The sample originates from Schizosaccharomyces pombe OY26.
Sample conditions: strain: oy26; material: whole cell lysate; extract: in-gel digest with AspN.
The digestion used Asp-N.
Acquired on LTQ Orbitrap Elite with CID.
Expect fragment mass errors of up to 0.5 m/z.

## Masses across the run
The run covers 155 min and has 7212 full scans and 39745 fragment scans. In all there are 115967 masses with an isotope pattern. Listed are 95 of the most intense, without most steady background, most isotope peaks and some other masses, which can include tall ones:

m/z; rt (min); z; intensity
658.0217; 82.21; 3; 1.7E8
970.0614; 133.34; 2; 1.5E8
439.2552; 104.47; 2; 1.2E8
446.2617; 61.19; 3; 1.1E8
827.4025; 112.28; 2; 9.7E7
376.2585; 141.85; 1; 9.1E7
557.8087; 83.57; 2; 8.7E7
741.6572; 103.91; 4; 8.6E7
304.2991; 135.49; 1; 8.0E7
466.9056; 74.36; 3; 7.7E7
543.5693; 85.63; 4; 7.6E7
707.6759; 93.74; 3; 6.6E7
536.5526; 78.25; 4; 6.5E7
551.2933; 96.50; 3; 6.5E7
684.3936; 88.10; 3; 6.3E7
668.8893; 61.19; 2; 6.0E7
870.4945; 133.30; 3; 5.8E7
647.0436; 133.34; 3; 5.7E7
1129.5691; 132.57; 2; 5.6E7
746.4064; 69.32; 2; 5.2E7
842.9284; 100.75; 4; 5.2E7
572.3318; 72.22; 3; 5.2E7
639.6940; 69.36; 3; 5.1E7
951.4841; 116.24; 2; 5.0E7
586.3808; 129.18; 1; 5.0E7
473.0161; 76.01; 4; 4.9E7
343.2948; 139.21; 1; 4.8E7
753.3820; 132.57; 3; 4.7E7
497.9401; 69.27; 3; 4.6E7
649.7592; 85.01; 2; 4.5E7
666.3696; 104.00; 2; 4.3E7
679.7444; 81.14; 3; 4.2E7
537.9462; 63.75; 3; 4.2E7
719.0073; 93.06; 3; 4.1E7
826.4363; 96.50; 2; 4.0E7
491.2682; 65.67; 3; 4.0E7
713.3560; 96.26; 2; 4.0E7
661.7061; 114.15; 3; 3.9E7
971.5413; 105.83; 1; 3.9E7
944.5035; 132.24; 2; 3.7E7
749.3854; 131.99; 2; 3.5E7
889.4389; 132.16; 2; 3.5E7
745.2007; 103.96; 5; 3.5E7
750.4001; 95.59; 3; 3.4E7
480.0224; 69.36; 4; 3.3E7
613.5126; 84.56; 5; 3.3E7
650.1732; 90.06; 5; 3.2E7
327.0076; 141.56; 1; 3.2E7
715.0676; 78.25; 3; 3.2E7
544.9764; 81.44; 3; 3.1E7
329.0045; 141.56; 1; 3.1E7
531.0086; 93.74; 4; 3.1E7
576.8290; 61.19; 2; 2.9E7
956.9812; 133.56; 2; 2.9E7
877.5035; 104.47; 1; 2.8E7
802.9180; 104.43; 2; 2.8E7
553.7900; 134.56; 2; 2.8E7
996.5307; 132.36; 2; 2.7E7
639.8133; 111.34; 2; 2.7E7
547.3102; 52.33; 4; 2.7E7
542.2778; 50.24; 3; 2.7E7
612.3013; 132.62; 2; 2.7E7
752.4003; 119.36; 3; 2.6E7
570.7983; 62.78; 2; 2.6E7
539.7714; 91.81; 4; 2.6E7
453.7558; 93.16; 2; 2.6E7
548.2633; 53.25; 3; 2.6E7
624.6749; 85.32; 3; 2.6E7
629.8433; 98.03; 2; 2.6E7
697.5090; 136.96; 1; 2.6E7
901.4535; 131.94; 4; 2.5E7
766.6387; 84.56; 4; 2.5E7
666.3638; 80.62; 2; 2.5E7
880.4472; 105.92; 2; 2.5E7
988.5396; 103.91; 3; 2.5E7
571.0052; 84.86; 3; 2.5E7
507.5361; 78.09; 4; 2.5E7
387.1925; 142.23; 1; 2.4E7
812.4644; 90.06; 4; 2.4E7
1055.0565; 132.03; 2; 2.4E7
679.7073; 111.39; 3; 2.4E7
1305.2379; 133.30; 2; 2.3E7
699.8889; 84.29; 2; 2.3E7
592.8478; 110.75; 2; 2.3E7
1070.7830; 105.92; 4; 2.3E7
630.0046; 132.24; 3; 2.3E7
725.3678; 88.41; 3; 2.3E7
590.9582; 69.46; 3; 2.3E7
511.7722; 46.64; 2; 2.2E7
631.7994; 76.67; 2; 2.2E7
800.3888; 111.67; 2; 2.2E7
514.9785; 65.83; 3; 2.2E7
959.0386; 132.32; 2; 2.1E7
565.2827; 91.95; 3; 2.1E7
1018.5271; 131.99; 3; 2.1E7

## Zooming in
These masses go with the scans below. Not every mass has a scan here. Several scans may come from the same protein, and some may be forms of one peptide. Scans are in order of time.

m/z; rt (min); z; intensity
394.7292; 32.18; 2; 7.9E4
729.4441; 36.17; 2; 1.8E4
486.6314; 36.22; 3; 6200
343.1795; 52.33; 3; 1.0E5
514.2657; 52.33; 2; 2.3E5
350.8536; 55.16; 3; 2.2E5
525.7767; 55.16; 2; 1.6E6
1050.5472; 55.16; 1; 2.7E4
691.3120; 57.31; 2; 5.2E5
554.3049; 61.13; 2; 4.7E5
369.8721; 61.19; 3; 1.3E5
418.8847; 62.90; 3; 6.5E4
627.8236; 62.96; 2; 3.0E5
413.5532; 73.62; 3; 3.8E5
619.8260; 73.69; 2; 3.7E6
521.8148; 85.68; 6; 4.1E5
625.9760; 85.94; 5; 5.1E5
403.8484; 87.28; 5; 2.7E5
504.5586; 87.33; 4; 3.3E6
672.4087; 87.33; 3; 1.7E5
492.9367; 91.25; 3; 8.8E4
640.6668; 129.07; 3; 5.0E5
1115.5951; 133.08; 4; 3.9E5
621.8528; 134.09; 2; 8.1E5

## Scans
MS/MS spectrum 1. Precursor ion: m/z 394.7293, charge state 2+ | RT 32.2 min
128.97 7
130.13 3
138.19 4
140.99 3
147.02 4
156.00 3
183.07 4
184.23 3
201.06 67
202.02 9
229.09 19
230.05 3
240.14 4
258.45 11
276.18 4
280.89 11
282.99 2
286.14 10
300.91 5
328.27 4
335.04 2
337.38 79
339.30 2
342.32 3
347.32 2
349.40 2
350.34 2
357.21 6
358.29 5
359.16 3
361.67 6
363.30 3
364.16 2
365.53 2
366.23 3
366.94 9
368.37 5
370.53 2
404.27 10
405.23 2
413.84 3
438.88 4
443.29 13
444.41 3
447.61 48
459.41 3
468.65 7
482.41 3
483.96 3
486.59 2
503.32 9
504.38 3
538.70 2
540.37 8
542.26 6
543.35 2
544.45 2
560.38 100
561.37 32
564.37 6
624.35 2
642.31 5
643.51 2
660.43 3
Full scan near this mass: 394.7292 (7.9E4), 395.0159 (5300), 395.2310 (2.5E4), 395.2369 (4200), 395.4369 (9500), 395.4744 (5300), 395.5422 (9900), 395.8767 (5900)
Top hit: DLGVKEK
ID confidence: 99%
Protein: Alcohol dehydrogenase 4 (adh4, Q09669)
Fragment ions: 147.02 is y1 | 201.06 is a2 | 229.09 is b2 | 276.18 is y2 | 280.89 is y5^2+ | 286.14 is b3 | 337.38 is y6^2+ | 404.27 is y3 | 405.23 is y3 iso1 | 503.32 is y4 | 504.38 is y4 iso1 | 560.38 is y5 | 561.37 is y5 iso1 | 624.35 is b6-H2O | 642.31 is b6 | 643.51 is b6 iso1

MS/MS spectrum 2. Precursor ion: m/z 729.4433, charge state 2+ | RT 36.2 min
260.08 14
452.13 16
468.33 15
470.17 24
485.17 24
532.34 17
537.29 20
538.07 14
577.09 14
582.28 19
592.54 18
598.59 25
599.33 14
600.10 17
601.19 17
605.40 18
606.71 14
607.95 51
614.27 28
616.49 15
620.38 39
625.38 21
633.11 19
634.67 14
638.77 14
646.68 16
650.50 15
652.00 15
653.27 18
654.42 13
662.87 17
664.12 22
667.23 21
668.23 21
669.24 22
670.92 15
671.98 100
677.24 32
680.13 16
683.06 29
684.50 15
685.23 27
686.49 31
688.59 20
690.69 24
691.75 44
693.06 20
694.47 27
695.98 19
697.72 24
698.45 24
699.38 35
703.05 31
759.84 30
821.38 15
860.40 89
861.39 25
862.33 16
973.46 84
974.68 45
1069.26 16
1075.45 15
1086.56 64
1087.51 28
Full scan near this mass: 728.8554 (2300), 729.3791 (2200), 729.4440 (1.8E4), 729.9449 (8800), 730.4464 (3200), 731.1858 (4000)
Top hit: DKKLITNIRKTQ
ID confidence: 99%
Protein: Putative ribosomal RNA-processing protein 12 (rrp12, Q9C0X8)
Fragment ions: 485.17 is b4 | 532.34 is y4 | 607.95 is y10^2+ | 671.98 is y11^2+ | 699.38 is b6 | 860.40 is y7 | 861.39 is y7 iso1 | 973.46 is y8 | 1086.56 is y9 | 1087.51 is y9 iso1

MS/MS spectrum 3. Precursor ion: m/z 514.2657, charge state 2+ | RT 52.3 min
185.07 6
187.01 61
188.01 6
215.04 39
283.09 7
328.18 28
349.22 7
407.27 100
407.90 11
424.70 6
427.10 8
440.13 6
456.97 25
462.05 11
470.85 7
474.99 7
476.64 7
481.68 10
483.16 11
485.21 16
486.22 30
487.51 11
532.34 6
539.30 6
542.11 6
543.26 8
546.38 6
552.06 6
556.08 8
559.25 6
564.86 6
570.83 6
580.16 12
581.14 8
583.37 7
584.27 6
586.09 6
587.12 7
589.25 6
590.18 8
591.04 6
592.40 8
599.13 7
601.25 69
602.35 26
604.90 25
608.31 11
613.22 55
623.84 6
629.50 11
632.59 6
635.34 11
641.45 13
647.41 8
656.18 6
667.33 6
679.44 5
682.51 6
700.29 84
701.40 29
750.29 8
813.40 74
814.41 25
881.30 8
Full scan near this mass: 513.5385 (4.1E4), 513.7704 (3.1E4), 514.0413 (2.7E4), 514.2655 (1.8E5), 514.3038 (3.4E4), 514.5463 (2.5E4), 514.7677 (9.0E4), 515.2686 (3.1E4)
Top hit: DVLVDHAMK
ID confidence: 99%
Protein: Alcohol dehydrogenase 4 (adh4, Q09669)
Fragment ions: 187.01 is a2 | 215.04 is b2 | 328.18 is b3 | 349.22 is y3 | 407.27 is y7^2+ | 456.97 is y8^2+ | 486.22 is y4 | 601.25 is y5 | 602.35 is y5 iso1 | 679.44 is b6 | 700.29 is y6 | 701.40 is y6 iso1 | 750.29 is b7 | 813.40 is y7 | 814.41 is y7 iso1 | 881.30 is b8

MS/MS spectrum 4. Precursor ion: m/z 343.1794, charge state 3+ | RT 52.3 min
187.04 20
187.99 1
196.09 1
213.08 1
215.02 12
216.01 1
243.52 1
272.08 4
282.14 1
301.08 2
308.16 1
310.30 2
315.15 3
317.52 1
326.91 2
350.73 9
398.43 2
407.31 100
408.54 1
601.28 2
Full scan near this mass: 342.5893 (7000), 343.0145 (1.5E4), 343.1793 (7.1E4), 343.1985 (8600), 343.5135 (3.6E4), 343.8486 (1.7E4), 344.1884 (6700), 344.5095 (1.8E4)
Top hit: DVLVDHAMK
ID confidence: 99%
Protein: Alcohol dehydrogenase 4 (adh4, Q09669)
Fragment ions: 187.04 is a2 | 215.02 is b2 | 310.30 is b3-H2O | 350.73 is y6^2+ | 407.31 is y7^2+

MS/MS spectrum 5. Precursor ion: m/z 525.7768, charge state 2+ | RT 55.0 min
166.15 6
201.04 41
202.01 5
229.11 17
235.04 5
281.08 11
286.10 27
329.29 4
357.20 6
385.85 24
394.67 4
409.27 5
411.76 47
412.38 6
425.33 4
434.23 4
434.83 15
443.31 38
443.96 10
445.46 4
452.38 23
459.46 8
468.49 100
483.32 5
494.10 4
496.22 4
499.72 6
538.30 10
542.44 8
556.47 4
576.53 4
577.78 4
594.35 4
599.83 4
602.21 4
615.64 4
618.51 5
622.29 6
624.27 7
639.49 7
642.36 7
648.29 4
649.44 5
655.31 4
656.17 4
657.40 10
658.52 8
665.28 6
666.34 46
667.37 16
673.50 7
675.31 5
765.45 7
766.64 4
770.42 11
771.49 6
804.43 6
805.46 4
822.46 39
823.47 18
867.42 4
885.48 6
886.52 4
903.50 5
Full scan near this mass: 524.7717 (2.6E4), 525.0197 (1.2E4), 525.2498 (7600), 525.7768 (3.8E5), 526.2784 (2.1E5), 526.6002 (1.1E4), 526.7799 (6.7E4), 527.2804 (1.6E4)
Compared with scan 1, the neutral mass is about 262.09 Da heavier. Recurring here: scan 1's b2, b3 and b6. Moved by the same mass: scan 1's y1 to 409.27 (y3 here), y2 to 538.30 (y4 here), y3 to 666.34 (y5 here), y4 to 765.45 (y6 here), y5 to 822.46 (y7 here).
Top hit: DLGVKEKDF
ID confidence: 99%
Protein: Alcohol dehydrogenase 4 (adh4, Q09669)
Fragment ions: 166.15 is y1 | 201.04 is a2 | 229.11 is b2 | 281.08 is y2 | 286.10 is b3 | 357.20 is a4 | 385.85 is b7^2+ | 409.27 is y3 | 411.76 is y7^2+ | 443.31 is b8^2+ | 459.46 is y8-H2O^2+ | 468.49 is y8^2+ | 496.22 is b5-NH3 | 538.30 is y4 | 624.27 is b6-H2O | 642.36 is b6 | 648.29 is y5-H2O | 666.34 is y5 | 667.37 is y5 iso1 | 765.45 is y6 | 766.64 is y6 iso1 | 770.42 is b7 | 771.49 is b7 iso1 | 804.43 is y7-H2O | 822.46 is y7 | 823.47 is y7 iso1 | 867.42 is b8-H2O | 885.48 is b8 | 886.52 is b8 iso1

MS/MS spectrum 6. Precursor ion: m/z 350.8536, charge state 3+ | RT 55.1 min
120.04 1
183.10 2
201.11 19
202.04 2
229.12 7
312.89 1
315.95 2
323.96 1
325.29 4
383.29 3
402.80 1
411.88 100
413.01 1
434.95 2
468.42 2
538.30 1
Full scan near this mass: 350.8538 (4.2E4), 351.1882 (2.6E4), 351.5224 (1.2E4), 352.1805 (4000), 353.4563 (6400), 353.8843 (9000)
Same neutral mass as scan 5, in a different charge state and at about the same time. Shared peaks include that scan's b2, y4, y7^2+ and y8^2+.
Top hit: DLGVKEKDF
ID confidence: 99%
Protein: Alcohol dehydrogenase 4 (adh4, Q09669)
Fragment ions: 201.11 is a2 | 229.12 is b2 | 383.29 is y6^2+ | 411.88 is y7^2+ | 468.42 is y8^2+ | 538.30 is y4

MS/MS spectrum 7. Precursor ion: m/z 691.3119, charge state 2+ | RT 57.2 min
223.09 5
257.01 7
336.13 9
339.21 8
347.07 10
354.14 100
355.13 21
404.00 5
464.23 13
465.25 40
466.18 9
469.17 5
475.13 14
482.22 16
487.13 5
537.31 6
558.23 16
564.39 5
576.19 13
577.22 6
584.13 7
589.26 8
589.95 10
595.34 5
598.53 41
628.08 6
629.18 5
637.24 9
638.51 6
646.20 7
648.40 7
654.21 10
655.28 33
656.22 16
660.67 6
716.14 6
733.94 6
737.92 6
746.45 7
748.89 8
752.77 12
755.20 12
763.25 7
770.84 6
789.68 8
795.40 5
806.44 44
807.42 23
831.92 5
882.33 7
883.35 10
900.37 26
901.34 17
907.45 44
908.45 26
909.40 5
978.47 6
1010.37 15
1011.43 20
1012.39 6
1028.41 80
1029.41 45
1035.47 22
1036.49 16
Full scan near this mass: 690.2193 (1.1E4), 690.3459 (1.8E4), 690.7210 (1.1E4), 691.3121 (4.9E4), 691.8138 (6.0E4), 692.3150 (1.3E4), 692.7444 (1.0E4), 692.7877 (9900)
Top hit: DAC[+57.0215]GATNPIQPTH
ID confidence: 95%
Protein: Alcohol dehydrogenase 4 (adh4, Q09669)
Fragment ions: 257.01 is y2 | 336.13 is y3-H2O | 347.07 is b3 | 354.14 is y3 | 355.13 is y3 iso1 | 464.23 is y4-H2O | 475.13 is b5 | 482.22 is y4 | 558.23 is b6-H2O | 576.19 is b6 | 595.34 is y5 | 598.53 is y11^2+ | 806.44 is y7 | 807.42 is y7 iso1 | 882.33 is b9-H2O | 883.35 is b9-NH3 | 900.37 is b9 | 901.34 is b9 iso1 | 907.45 is y8 | 908.45 is y8 iso1 | 978.47 is y9 | 1010.37 is b10-H2O | 1011.43 is b10-NH3 | 1012.39 is b10-NH3 iso1 | 1028.41 is b10 | 1029.41 is b10 iso1 | 1035.47 is y10 | 1036.49 is y10 iso1

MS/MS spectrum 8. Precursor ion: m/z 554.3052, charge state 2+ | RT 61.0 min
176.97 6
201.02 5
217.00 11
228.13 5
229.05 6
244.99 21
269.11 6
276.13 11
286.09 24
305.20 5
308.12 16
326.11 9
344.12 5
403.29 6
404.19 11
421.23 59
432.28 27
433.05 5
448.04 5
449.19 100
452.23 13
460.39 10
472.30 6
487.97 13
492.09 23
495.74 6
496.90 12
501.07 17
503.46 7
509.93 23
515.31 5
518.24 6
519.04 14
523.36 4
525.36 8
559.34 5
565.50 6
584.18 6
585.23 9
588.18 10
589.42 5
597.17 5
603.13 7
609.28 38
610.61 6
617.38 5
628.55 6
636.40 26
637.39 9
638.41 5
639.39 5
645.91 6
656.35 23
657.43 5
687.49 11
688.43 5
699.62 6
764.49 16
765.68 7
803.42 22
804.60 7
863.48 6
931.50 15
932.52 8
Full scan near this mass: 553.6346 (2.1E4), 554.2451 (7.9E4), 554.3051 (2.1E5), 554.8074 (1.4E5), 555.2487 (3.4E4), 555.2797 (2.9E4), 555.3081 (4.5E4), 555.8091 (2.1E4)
Top hit: DEVKAIFKSA
ID confidence: 99%
Protein: Alcohol dehydrogenase 4 (adh4, Q09669)
Fragment ions: 176.97 is y2 | 217.00 is a2 | 244.99 is b2 | 305.20 is y3 | 326.11 is b3-H2O | 344.12 is b3 | 432.28 is y8^2+ | 452.23 is y4 | 472.30 is b4 | 487.97 is y9-H2O^2+ | 496.90 is y9^2+ | 509.93 is b9^2+ | 515.31 is a5 | 636.40 is y6 | 637.39 is y6 iso1 | 656.35 is b6 | 657.43 is b6 iso1 | 764.49 is y7 | 765.68 is y7 iso1 | 803.42 is b7 | 804.60 is b7 iso1 | 863.48 is y8 | 931.50 is b8 | 932.52 is b8 iso1

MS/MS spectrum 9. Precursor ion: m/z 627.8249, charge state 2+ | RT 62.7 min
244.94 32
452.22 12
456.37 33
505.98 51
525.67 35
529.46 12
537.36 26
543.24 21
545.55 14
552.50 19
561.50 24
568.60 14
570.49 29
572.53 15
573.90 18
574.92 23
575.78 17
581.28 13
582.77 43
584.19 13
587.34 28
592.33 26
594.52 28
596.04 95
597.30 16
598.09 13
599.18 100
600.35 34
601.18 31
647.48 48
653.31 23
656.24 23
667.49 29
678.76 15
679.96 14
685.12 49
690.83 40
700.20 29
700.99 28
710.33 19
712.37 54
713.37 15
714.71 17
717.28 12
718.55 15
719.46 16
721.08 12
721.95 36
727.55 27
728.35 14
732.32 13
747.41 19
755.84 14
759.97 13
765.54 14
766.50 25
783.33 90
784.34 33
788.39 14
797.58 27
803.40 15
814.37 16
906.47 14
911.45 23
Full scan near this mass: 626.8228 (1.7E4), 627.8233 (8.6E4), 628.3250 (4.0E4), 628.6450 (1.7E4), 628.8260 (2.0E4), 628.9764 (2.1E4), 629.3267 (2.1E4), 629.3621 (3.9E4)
Compared with scan 8, the neutral mass is about 147.04 Da heavier. The peaks in common include scan 8's b2, b6 and b7. Moved by the same mass, divided by the ion's charge: scan 8's y3 to 452.22 (y4 here), y4 to 599.18 (y5 here), y6 to 783.33 (y7 here), y7 to 911.45 (y8 here), y8^2+ to 505.98 (y9^2+ here).
Top hit: DEVKAIFKSAM[+15.9949]
ID confidence: 99%
Protein: Alcohol dehydrogenase 4 (adh4, Q09669)
Fragment ions: 244.94 is b2 | 452.22 is y4 | 456.37 is y8^2+ | 505.98 is y9^2+ | 543.24 is b5 | 570.49 is y10^2+ | 599.18 is y5 | 600.35 is y5 iso1 | 656.24 is b6 | 712.37 is y6 | 713.37 is y6 iso1 | 783.33 is y7 | 784.34 is y7 iso1 | 803.40 is b7 | 911.45 is y8

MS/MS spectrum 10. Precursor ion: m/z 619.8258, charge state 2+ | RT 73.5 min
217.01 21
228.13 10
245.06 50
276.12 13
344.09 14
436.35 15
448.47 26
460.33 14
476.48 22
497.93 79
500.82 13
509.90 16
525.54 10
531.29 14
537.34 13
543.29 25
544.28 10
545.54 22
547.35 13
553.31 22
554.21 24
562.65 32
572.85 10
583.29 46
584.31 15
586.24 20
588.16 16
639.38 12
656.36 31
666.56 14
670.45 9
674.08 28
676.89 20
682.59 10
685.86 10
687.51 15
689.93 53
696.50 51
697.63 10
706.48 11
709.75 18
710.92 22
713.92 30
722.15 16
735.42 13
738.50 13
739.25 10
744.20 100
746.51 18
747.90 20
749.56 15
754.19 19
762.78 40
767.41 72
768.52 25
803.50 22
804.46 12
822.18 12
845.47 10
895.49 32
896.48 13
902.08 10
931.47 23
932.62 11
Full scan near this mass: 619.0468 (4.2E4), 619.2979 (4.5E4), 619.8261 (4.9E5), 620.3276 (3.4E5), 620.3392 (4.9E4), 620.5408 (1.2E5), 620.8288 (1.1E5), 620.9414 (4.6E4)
Compared with scan 9, the neutral mass is about 16.00 Da lighter. The peaks in common include scan 9's b2, b5, b6 and b7. Moved by the same mass: scan 9's y4 to 436.35, y5 to 583.29, y6 to 696.50, y7 to 767.41, y8 to 895.49.
Top hit: DEVKAIFKSAM
ID confidence: 99%
Protein: Alcohol dehydrogenase 4 (adh4, Q09669)
Fragment ions: 217.01 is a2 | 245.06 is b2 | 344.09 is b3 | 436.35 is y4 | 448.47 is y8^2+ | 497.93 is y9^2+ | 543.29 is b5 | 544.28 is b5 iso1 | 562.65 is y10^2+ | 583.29 is y5 | 584.31 is y5 iso1 | 639.38 is b6-NH3 | 656.36 is b6 | 696.50 is y6 | 697.63 is y6 iso1 | 767.41 is y7 | 768.52 is y7 iso1 | 803.50 is b7 | 804.46 is b7 iso1 | 895.49 is y8 | 896.48 is y8 iso1 | 931.47 is b8 | 932.62 is b8 iso1

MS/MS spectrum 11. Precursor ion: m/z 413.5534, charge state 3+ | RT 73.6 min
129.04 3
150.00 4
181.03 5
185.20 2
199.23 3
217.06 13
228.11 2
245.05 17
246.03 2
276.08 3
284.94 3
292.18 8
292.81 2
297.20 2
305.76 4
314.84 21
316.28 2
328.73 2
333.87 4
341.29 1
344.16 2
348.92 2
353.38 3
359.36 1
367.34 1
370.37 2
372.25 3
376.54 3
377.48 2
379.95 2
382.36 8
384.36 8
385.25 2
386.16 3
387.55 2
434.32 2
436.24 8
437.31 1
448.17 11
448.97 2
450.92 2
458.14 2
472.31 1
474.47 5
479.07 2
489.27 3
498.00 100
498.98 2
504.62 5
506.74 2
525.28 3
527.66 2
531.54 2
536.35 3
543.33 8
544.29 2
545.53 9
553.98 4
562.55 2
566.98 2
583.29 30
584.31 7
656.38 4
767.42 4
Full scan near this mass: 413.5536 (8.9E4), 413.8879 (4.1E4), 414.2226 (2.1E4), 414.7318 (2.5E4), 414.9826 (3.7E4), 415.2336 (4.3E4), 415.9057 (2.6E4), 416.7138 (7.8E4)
The same neutral mass as scan 10, in a different charge state and at about the same time. Shared peaks include scan 10's b3, b5, b6, y4, y5, y7, y8^2+ and y9^2+.
Top hit: DEVKAIFKSAM
ID confidence: 99%
Protein: Alcohol dehydrogenase 4 (adh4, Q09669)
Fragment ions: 150.00 is y1 | 217.06 is a2 | 245.05 is b2 | 292.18 is y5^2+ | 344.16 is b3 | 384.36 is y7^2+ | 436.24 is y4 | 437.31 is y4 iso1 | 448.17 is y8^2+ | 498.00 is y9^2+ | 525.28 is b5-H2O | 543.33 is b5 | 544.29 is b5 iso1 | 545.53 is b10^2+ | 583.29 is y5 | 584.31 is y5 iso1 | 656.38 is b6 | 767.42 is y7

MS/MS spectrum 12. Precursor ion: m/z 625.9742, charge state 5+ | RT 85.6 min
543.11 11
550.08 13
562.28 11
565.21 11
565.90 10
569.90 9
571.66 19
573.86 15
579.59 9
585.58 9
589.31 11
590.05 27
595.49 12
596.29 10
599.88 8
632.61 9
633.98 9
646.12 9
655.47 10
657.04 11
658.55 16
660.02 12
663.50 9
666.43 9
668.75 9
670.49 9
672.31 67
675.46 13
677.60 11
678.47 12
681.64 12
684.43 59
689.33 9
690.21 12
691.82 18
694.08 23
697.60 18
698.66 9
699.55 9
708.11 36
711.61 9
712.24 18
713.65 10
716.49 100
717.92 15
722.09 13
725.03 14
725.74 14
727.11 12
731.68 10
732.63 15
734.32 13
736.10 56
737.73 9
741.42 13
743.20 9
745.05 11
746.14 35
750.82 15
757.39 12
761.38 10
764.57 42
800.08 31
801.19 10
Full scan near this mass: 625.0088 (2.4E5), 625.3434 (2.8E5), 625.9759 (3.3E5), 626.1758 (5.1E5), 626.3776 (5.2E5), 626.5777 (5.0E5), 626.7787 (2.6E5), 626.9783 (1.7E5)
Top hit: DRIVRAFLIEEQKIVKQKLKQLSSQK
ID confidence: 85%
Protein: Large ribosomal subunit protein eL34A (rpl3401, O42846)
Fragment ions: 562.28 is y5 | 708.11 is y12^2+ | 736.10 is b12^2+ | 764.57 is y13^2+ | 800.08 is b13^2+

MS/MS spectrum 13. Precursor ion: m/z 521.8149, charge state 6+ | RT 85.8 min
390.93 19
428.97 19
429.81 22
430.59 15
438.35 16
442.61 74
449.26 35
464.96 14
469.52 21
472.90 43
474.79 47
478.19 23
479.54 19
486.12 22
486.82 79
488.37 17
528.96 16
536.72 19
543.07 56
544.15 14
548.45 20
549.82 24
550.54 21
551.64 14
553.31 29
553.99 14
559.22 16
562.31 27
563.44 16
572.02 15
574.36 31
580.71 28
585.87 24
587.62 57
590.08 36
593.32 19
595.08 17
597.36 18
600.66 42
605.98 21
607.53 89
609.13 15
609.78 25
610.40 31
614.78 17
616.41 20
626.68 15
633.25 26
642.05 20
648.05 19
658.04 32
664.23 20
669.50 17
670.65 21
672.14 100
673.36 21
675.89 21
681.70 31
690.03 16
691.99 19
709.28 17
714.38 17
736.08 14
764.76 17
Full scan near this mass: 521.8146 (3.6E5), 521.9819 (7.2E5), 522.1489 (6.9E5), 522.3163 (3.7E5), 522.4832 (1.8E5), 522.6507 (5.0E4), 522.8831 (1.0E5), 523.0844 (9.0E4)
Top hit: DRIVRAFLIEEQKIVKQKLKQLSSQK
ID confidence: 90%
Protein: Large ribosomal subunit protein eL34A (rpl3401, O42846)
Fragment ions: 449.26 is y4 | 543.07 is b9^2+ | 562.31 is y5 | 607.53 is b10^2+ | 672.14 is b11^2+ | 681.70 is y17^3+

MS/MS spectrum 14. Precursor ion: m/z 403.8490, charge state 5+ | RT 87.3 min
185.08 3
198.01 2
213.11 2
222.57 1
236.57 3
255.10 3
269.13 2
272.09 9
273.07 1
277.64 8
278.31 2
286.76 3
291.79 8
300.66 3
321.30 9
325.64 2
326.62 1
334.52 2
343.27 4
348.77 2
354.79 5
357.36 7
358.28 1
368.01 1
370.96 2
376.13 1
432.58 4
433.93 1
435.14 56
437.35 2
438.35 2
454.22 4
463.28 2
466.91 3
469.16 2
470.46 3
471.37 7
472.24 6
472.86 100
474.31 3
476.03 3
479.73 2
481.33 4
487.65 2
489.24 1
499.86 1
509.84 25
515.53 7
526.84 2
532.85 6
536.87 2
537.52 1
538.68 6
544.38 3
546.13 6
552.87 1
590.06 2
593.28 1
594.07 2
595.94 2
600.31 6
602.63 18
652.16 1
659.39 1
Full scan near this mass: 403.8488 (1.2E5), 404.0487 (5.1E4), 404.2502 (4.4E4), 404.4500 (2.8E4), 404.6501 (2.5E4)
Top hit: DRISQLVLEVKIRPHLV
ID confidence: 99%
Protein: Alcohol dehydrogenase 4 (adh4, Q09669)
Fragment ions: 255.10 is b2-NH3 | 272.09 is b2 | 321.30 is y8^3+ | 435.14 is y11^3+ | 472.86 is y12^3+ | 481.33 is y8^2+ | 600.31 is b5 | 602.63 is y10^2+

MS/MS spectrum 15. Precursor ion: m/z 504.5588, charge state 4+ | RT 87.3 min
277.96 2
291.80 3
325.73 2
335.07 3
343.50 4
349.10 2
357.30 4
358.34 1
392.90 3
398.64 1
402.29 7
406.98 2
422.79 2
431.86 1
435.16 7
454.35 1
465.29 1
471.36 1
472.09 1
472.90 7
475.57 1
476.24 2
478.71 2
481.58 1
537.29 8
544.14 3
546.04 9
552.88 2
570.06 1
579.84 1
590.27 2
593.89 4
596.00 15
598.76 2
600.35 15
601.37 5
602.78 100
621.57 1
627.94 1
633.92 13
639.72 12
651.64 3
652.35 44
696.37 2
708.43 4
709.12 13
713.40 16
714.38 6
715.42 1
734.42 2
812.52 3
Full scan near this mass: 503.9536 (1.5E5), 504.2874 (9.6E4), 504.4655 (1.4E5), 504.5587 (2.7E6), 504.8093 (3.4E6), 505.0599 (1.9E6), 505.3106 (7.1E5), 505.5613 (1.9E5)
Top hit: DRISQLVLEVKIRPHLV
ID confidence: 99%
Protein: Alcohol dehydrogenase 4 (adh4, Q09669)
Fragment ions: 537.29 is y9-H2O^2+ or y9-NH3^2+ | 546.04 is y9^2+ | 596.00 is b15^3+ | 600.35 is b5 | 601.37 is b5 iso1 | 602.78 is y10^2+ | 652.35 is y11^2+ | 696.37 is b6-NH3 | 708.43 is y12^2+ | 713.40 is b6 | 714.38 is b6 iso1 | 734.42 is y6 | 812.52 is b7

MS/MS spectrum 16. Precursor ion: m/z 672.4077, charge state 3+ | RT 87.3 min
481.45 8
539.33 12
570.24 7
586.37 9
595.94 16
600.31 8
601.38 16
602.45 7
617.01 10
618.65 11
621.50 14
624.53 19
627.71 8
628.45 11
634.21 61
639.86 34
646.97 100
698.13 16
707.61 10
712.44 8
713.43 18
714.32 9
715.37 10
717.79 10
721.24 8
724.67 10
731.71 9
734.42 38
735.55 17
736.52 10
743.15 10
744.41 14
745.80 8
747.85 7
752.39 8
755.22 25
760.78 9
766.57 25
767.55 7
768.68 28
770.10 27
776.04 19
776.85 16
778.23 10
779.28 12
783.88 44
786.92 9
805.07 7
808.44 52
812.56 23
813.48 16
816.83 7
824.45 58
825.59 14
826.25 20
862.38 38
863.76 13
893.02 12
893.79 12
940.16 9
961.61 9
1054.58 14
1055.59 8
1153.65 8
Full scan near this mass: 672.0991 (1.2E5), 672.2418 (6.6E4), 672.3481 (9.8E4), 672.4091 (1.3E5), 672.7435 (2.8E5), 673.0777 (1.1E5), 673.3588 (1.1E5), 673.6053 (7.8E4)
The same neutral mass as scan 15, at another charge and at about the same time. Shared peaks include scan 15's b5, b6 and y6.
Top hit: DRISQLVLEVKIRPHLV
ID confidence: 99%
Protein: Alcohol dehydrogenase 4 (adh4, Q09669)
Fragment ions: 481.45 is y8^2+ | 600.31 is b5 | 621.50 is y5 | 634.21 is y16^3+ | 698.13 is b12^2+ | 713.43 is b6 | 714.32 is b6 iso1 | 734.42 is y6 | 735.55 is y6 iso1 | 776.04 is b13^2+ | 824.45 is b14^2+ | 862.38 is y7 | 893.02 is b15^2+ | 961.61 is y8 | 1054.58 is b9 | 1055.59 is b9 iso1 | 1153.65 is b10

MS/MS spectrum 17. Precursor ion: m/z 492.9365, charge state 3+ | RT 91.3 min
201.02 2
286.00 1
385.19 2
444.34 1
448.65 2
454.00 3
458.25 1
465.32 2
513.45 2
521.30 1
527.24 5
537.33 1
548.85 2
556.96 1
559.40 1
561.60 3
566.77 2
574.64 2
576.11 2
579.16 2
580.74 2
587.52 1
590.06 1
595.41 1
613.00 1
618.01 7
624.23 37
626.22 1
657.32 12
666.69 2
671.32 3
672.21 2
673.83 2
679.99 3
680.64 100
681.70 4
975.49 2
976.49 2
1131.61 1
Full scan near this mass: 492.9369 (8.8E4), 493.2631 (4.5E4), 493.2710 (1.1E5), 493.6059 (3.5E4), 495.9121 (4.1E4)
Top hit: DLGVKEKDFDVLV
ID confidence: 99%
Protein: Alcohol dehydrogenase 4 (adh4, Q09669)
Fragment ions: 385.19 is b4 | 454.00 is b12^3+ | 574.64 is b10^2+ | 624.23 is b11^2+ | 671.32 is b12-H2O^2+ | 680.64 is b12^2+

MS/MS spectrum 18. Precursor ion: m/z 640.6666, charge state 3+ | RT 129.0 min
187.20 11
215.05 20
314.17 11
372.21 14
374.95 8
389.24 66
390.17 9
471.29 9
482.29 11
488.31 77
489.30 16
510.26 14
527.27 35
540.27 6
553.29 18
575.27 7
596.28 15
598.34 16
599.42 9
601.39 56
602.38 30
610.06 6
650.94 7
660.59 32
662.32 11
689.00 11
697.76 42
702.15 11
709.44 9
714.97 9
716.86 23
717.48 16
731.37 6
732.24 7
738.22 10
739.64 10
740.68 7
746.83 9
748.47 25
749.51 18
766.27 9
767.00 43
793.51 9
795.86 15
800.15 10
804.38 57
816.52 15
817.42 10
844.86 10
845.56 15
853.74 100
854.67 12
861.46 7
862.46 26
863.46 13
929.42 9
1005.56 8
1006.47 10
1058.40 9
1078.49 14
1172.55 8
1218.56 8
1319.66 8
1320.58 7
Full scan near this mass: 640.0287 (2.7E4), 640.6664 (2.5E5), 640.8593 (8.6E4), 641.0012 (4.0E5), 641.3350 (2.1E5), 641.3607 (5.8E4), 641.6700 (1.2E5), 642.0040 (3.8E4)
Top hit: unknown

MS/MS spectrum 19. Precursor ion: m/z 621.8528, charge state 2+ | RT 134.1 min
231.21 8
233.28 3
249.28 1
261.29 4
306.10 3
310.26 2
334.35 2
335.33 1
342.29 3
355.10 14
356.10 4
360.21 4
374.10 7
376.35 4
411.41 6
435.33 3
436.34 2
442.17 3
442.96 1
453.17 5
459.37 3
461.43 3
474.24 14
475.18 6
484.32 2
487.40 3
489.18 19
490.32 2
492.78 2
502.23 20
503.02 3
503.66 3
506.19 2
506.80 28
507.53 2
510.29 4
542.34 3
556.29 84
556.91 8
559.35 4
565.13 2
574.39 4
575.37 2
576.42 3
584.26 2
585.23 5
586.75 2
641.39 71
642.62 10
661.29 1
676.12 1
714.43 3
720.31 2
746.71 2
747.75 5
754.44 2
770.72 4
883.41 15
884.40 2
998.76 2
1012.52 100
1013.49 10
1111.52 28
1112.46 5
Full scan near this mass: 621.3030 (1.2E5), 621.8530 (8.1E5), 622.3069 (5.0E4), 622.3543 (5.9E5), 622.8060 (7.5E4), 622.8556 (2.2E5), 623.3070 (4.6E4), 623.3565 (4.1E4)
Top hit: DPYLIPALEVI
ID confidence: 99%
Protein: Putative ribosomal RNA-processing protein 12 (rrp12, Q9C0X8)
Fragment ions: 231.21 is y2 | 342.29 is y3-H2O | 360.21 is y3 | 489.18 is b4 | 490.32 is b4 iso1 | 574.39 is a5 | 584.26 is b5-H2O | 641.39 is y6 | 883.41 is b8 | 884.40 is b8 iso1 | 1012.52 is b9 | 1013.49 is b9 iso1 | 1111.52 is b10 | 1112.46 is b10 iso1

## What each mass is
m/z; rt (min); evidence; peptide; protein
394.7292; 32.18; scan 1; DLGVKEK; adh4
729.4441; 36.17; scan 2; DKKLITNIRKTQ; rrp12
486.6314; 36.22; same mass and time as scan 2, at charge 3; DKKLITNIRKTQ; rrp12
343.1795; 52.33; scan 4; DVLVDHAMK; adh4
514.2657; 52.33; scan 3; DVLVDHAMK; adh4
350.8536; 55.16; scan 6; DLGVKEKDF; adh4
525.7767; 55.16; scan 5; DLGVKEKDF; adh4
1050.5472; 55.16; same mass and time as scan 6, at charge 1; DLGVKEKDF; adh4
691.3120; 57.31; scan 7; DAC[+57.0215]GATNPIQPTH; adh4
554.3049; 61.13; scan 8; DEVKAIFKSA; adh4
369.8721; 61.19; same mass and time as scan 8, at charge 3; DEVKAIFKSA; adh4
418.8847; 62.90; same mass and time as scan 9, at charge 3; DEVKAIFKSAM[+15.9949]; adh4
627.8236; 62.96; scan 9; DEVKAIFKSAM[+15.9949]; adh4
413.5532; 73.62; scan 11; DEVKAIFKSAM; adh4
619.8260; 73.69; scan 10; DEVKAIFKSAM; adh4
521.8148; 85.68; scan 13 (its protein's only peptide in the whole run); DRIVRAFLIEEQKIVKQKLKQLSSQK; rpl3401 (rests on one peptide)
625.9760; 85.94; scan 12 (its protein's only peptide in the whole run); DRIVRAFLIEEQKIVKQKLKQLSSQK; rpl3401 (rests on one peptide)
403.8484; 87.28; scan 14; DRISQLVLEVKIRPHLV; adh4
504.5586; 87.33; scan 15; DRISQLVLEVKIRPHLV; adh4
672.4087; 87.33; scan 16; DRISQLVLEVKIRPHLV; adh4
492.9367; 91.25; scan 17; DLGVKEKDFDVLV; adh4
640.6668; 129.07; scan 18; not assigned; -
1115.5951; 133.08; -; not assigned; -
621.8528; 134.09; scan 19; DPYLIPALEVI; rrp12

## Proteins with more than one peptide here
- Scans 1, 3, 4, 5, 6, 7, 8, 9, 10, 11, 14, 15, 16 and 17: 8 peptides of Alcohol dehydrogenase 4 (adh4, Q09669). These scans cover residues 364-422 of its 422 residues.
- Scans 2 and 19: 2 peptides of Putative ribosomal RNA-processing protein 12 (rrp12, Q9C0X8). These scans cover residues 402-412 and 952-963 of its 1163 residues.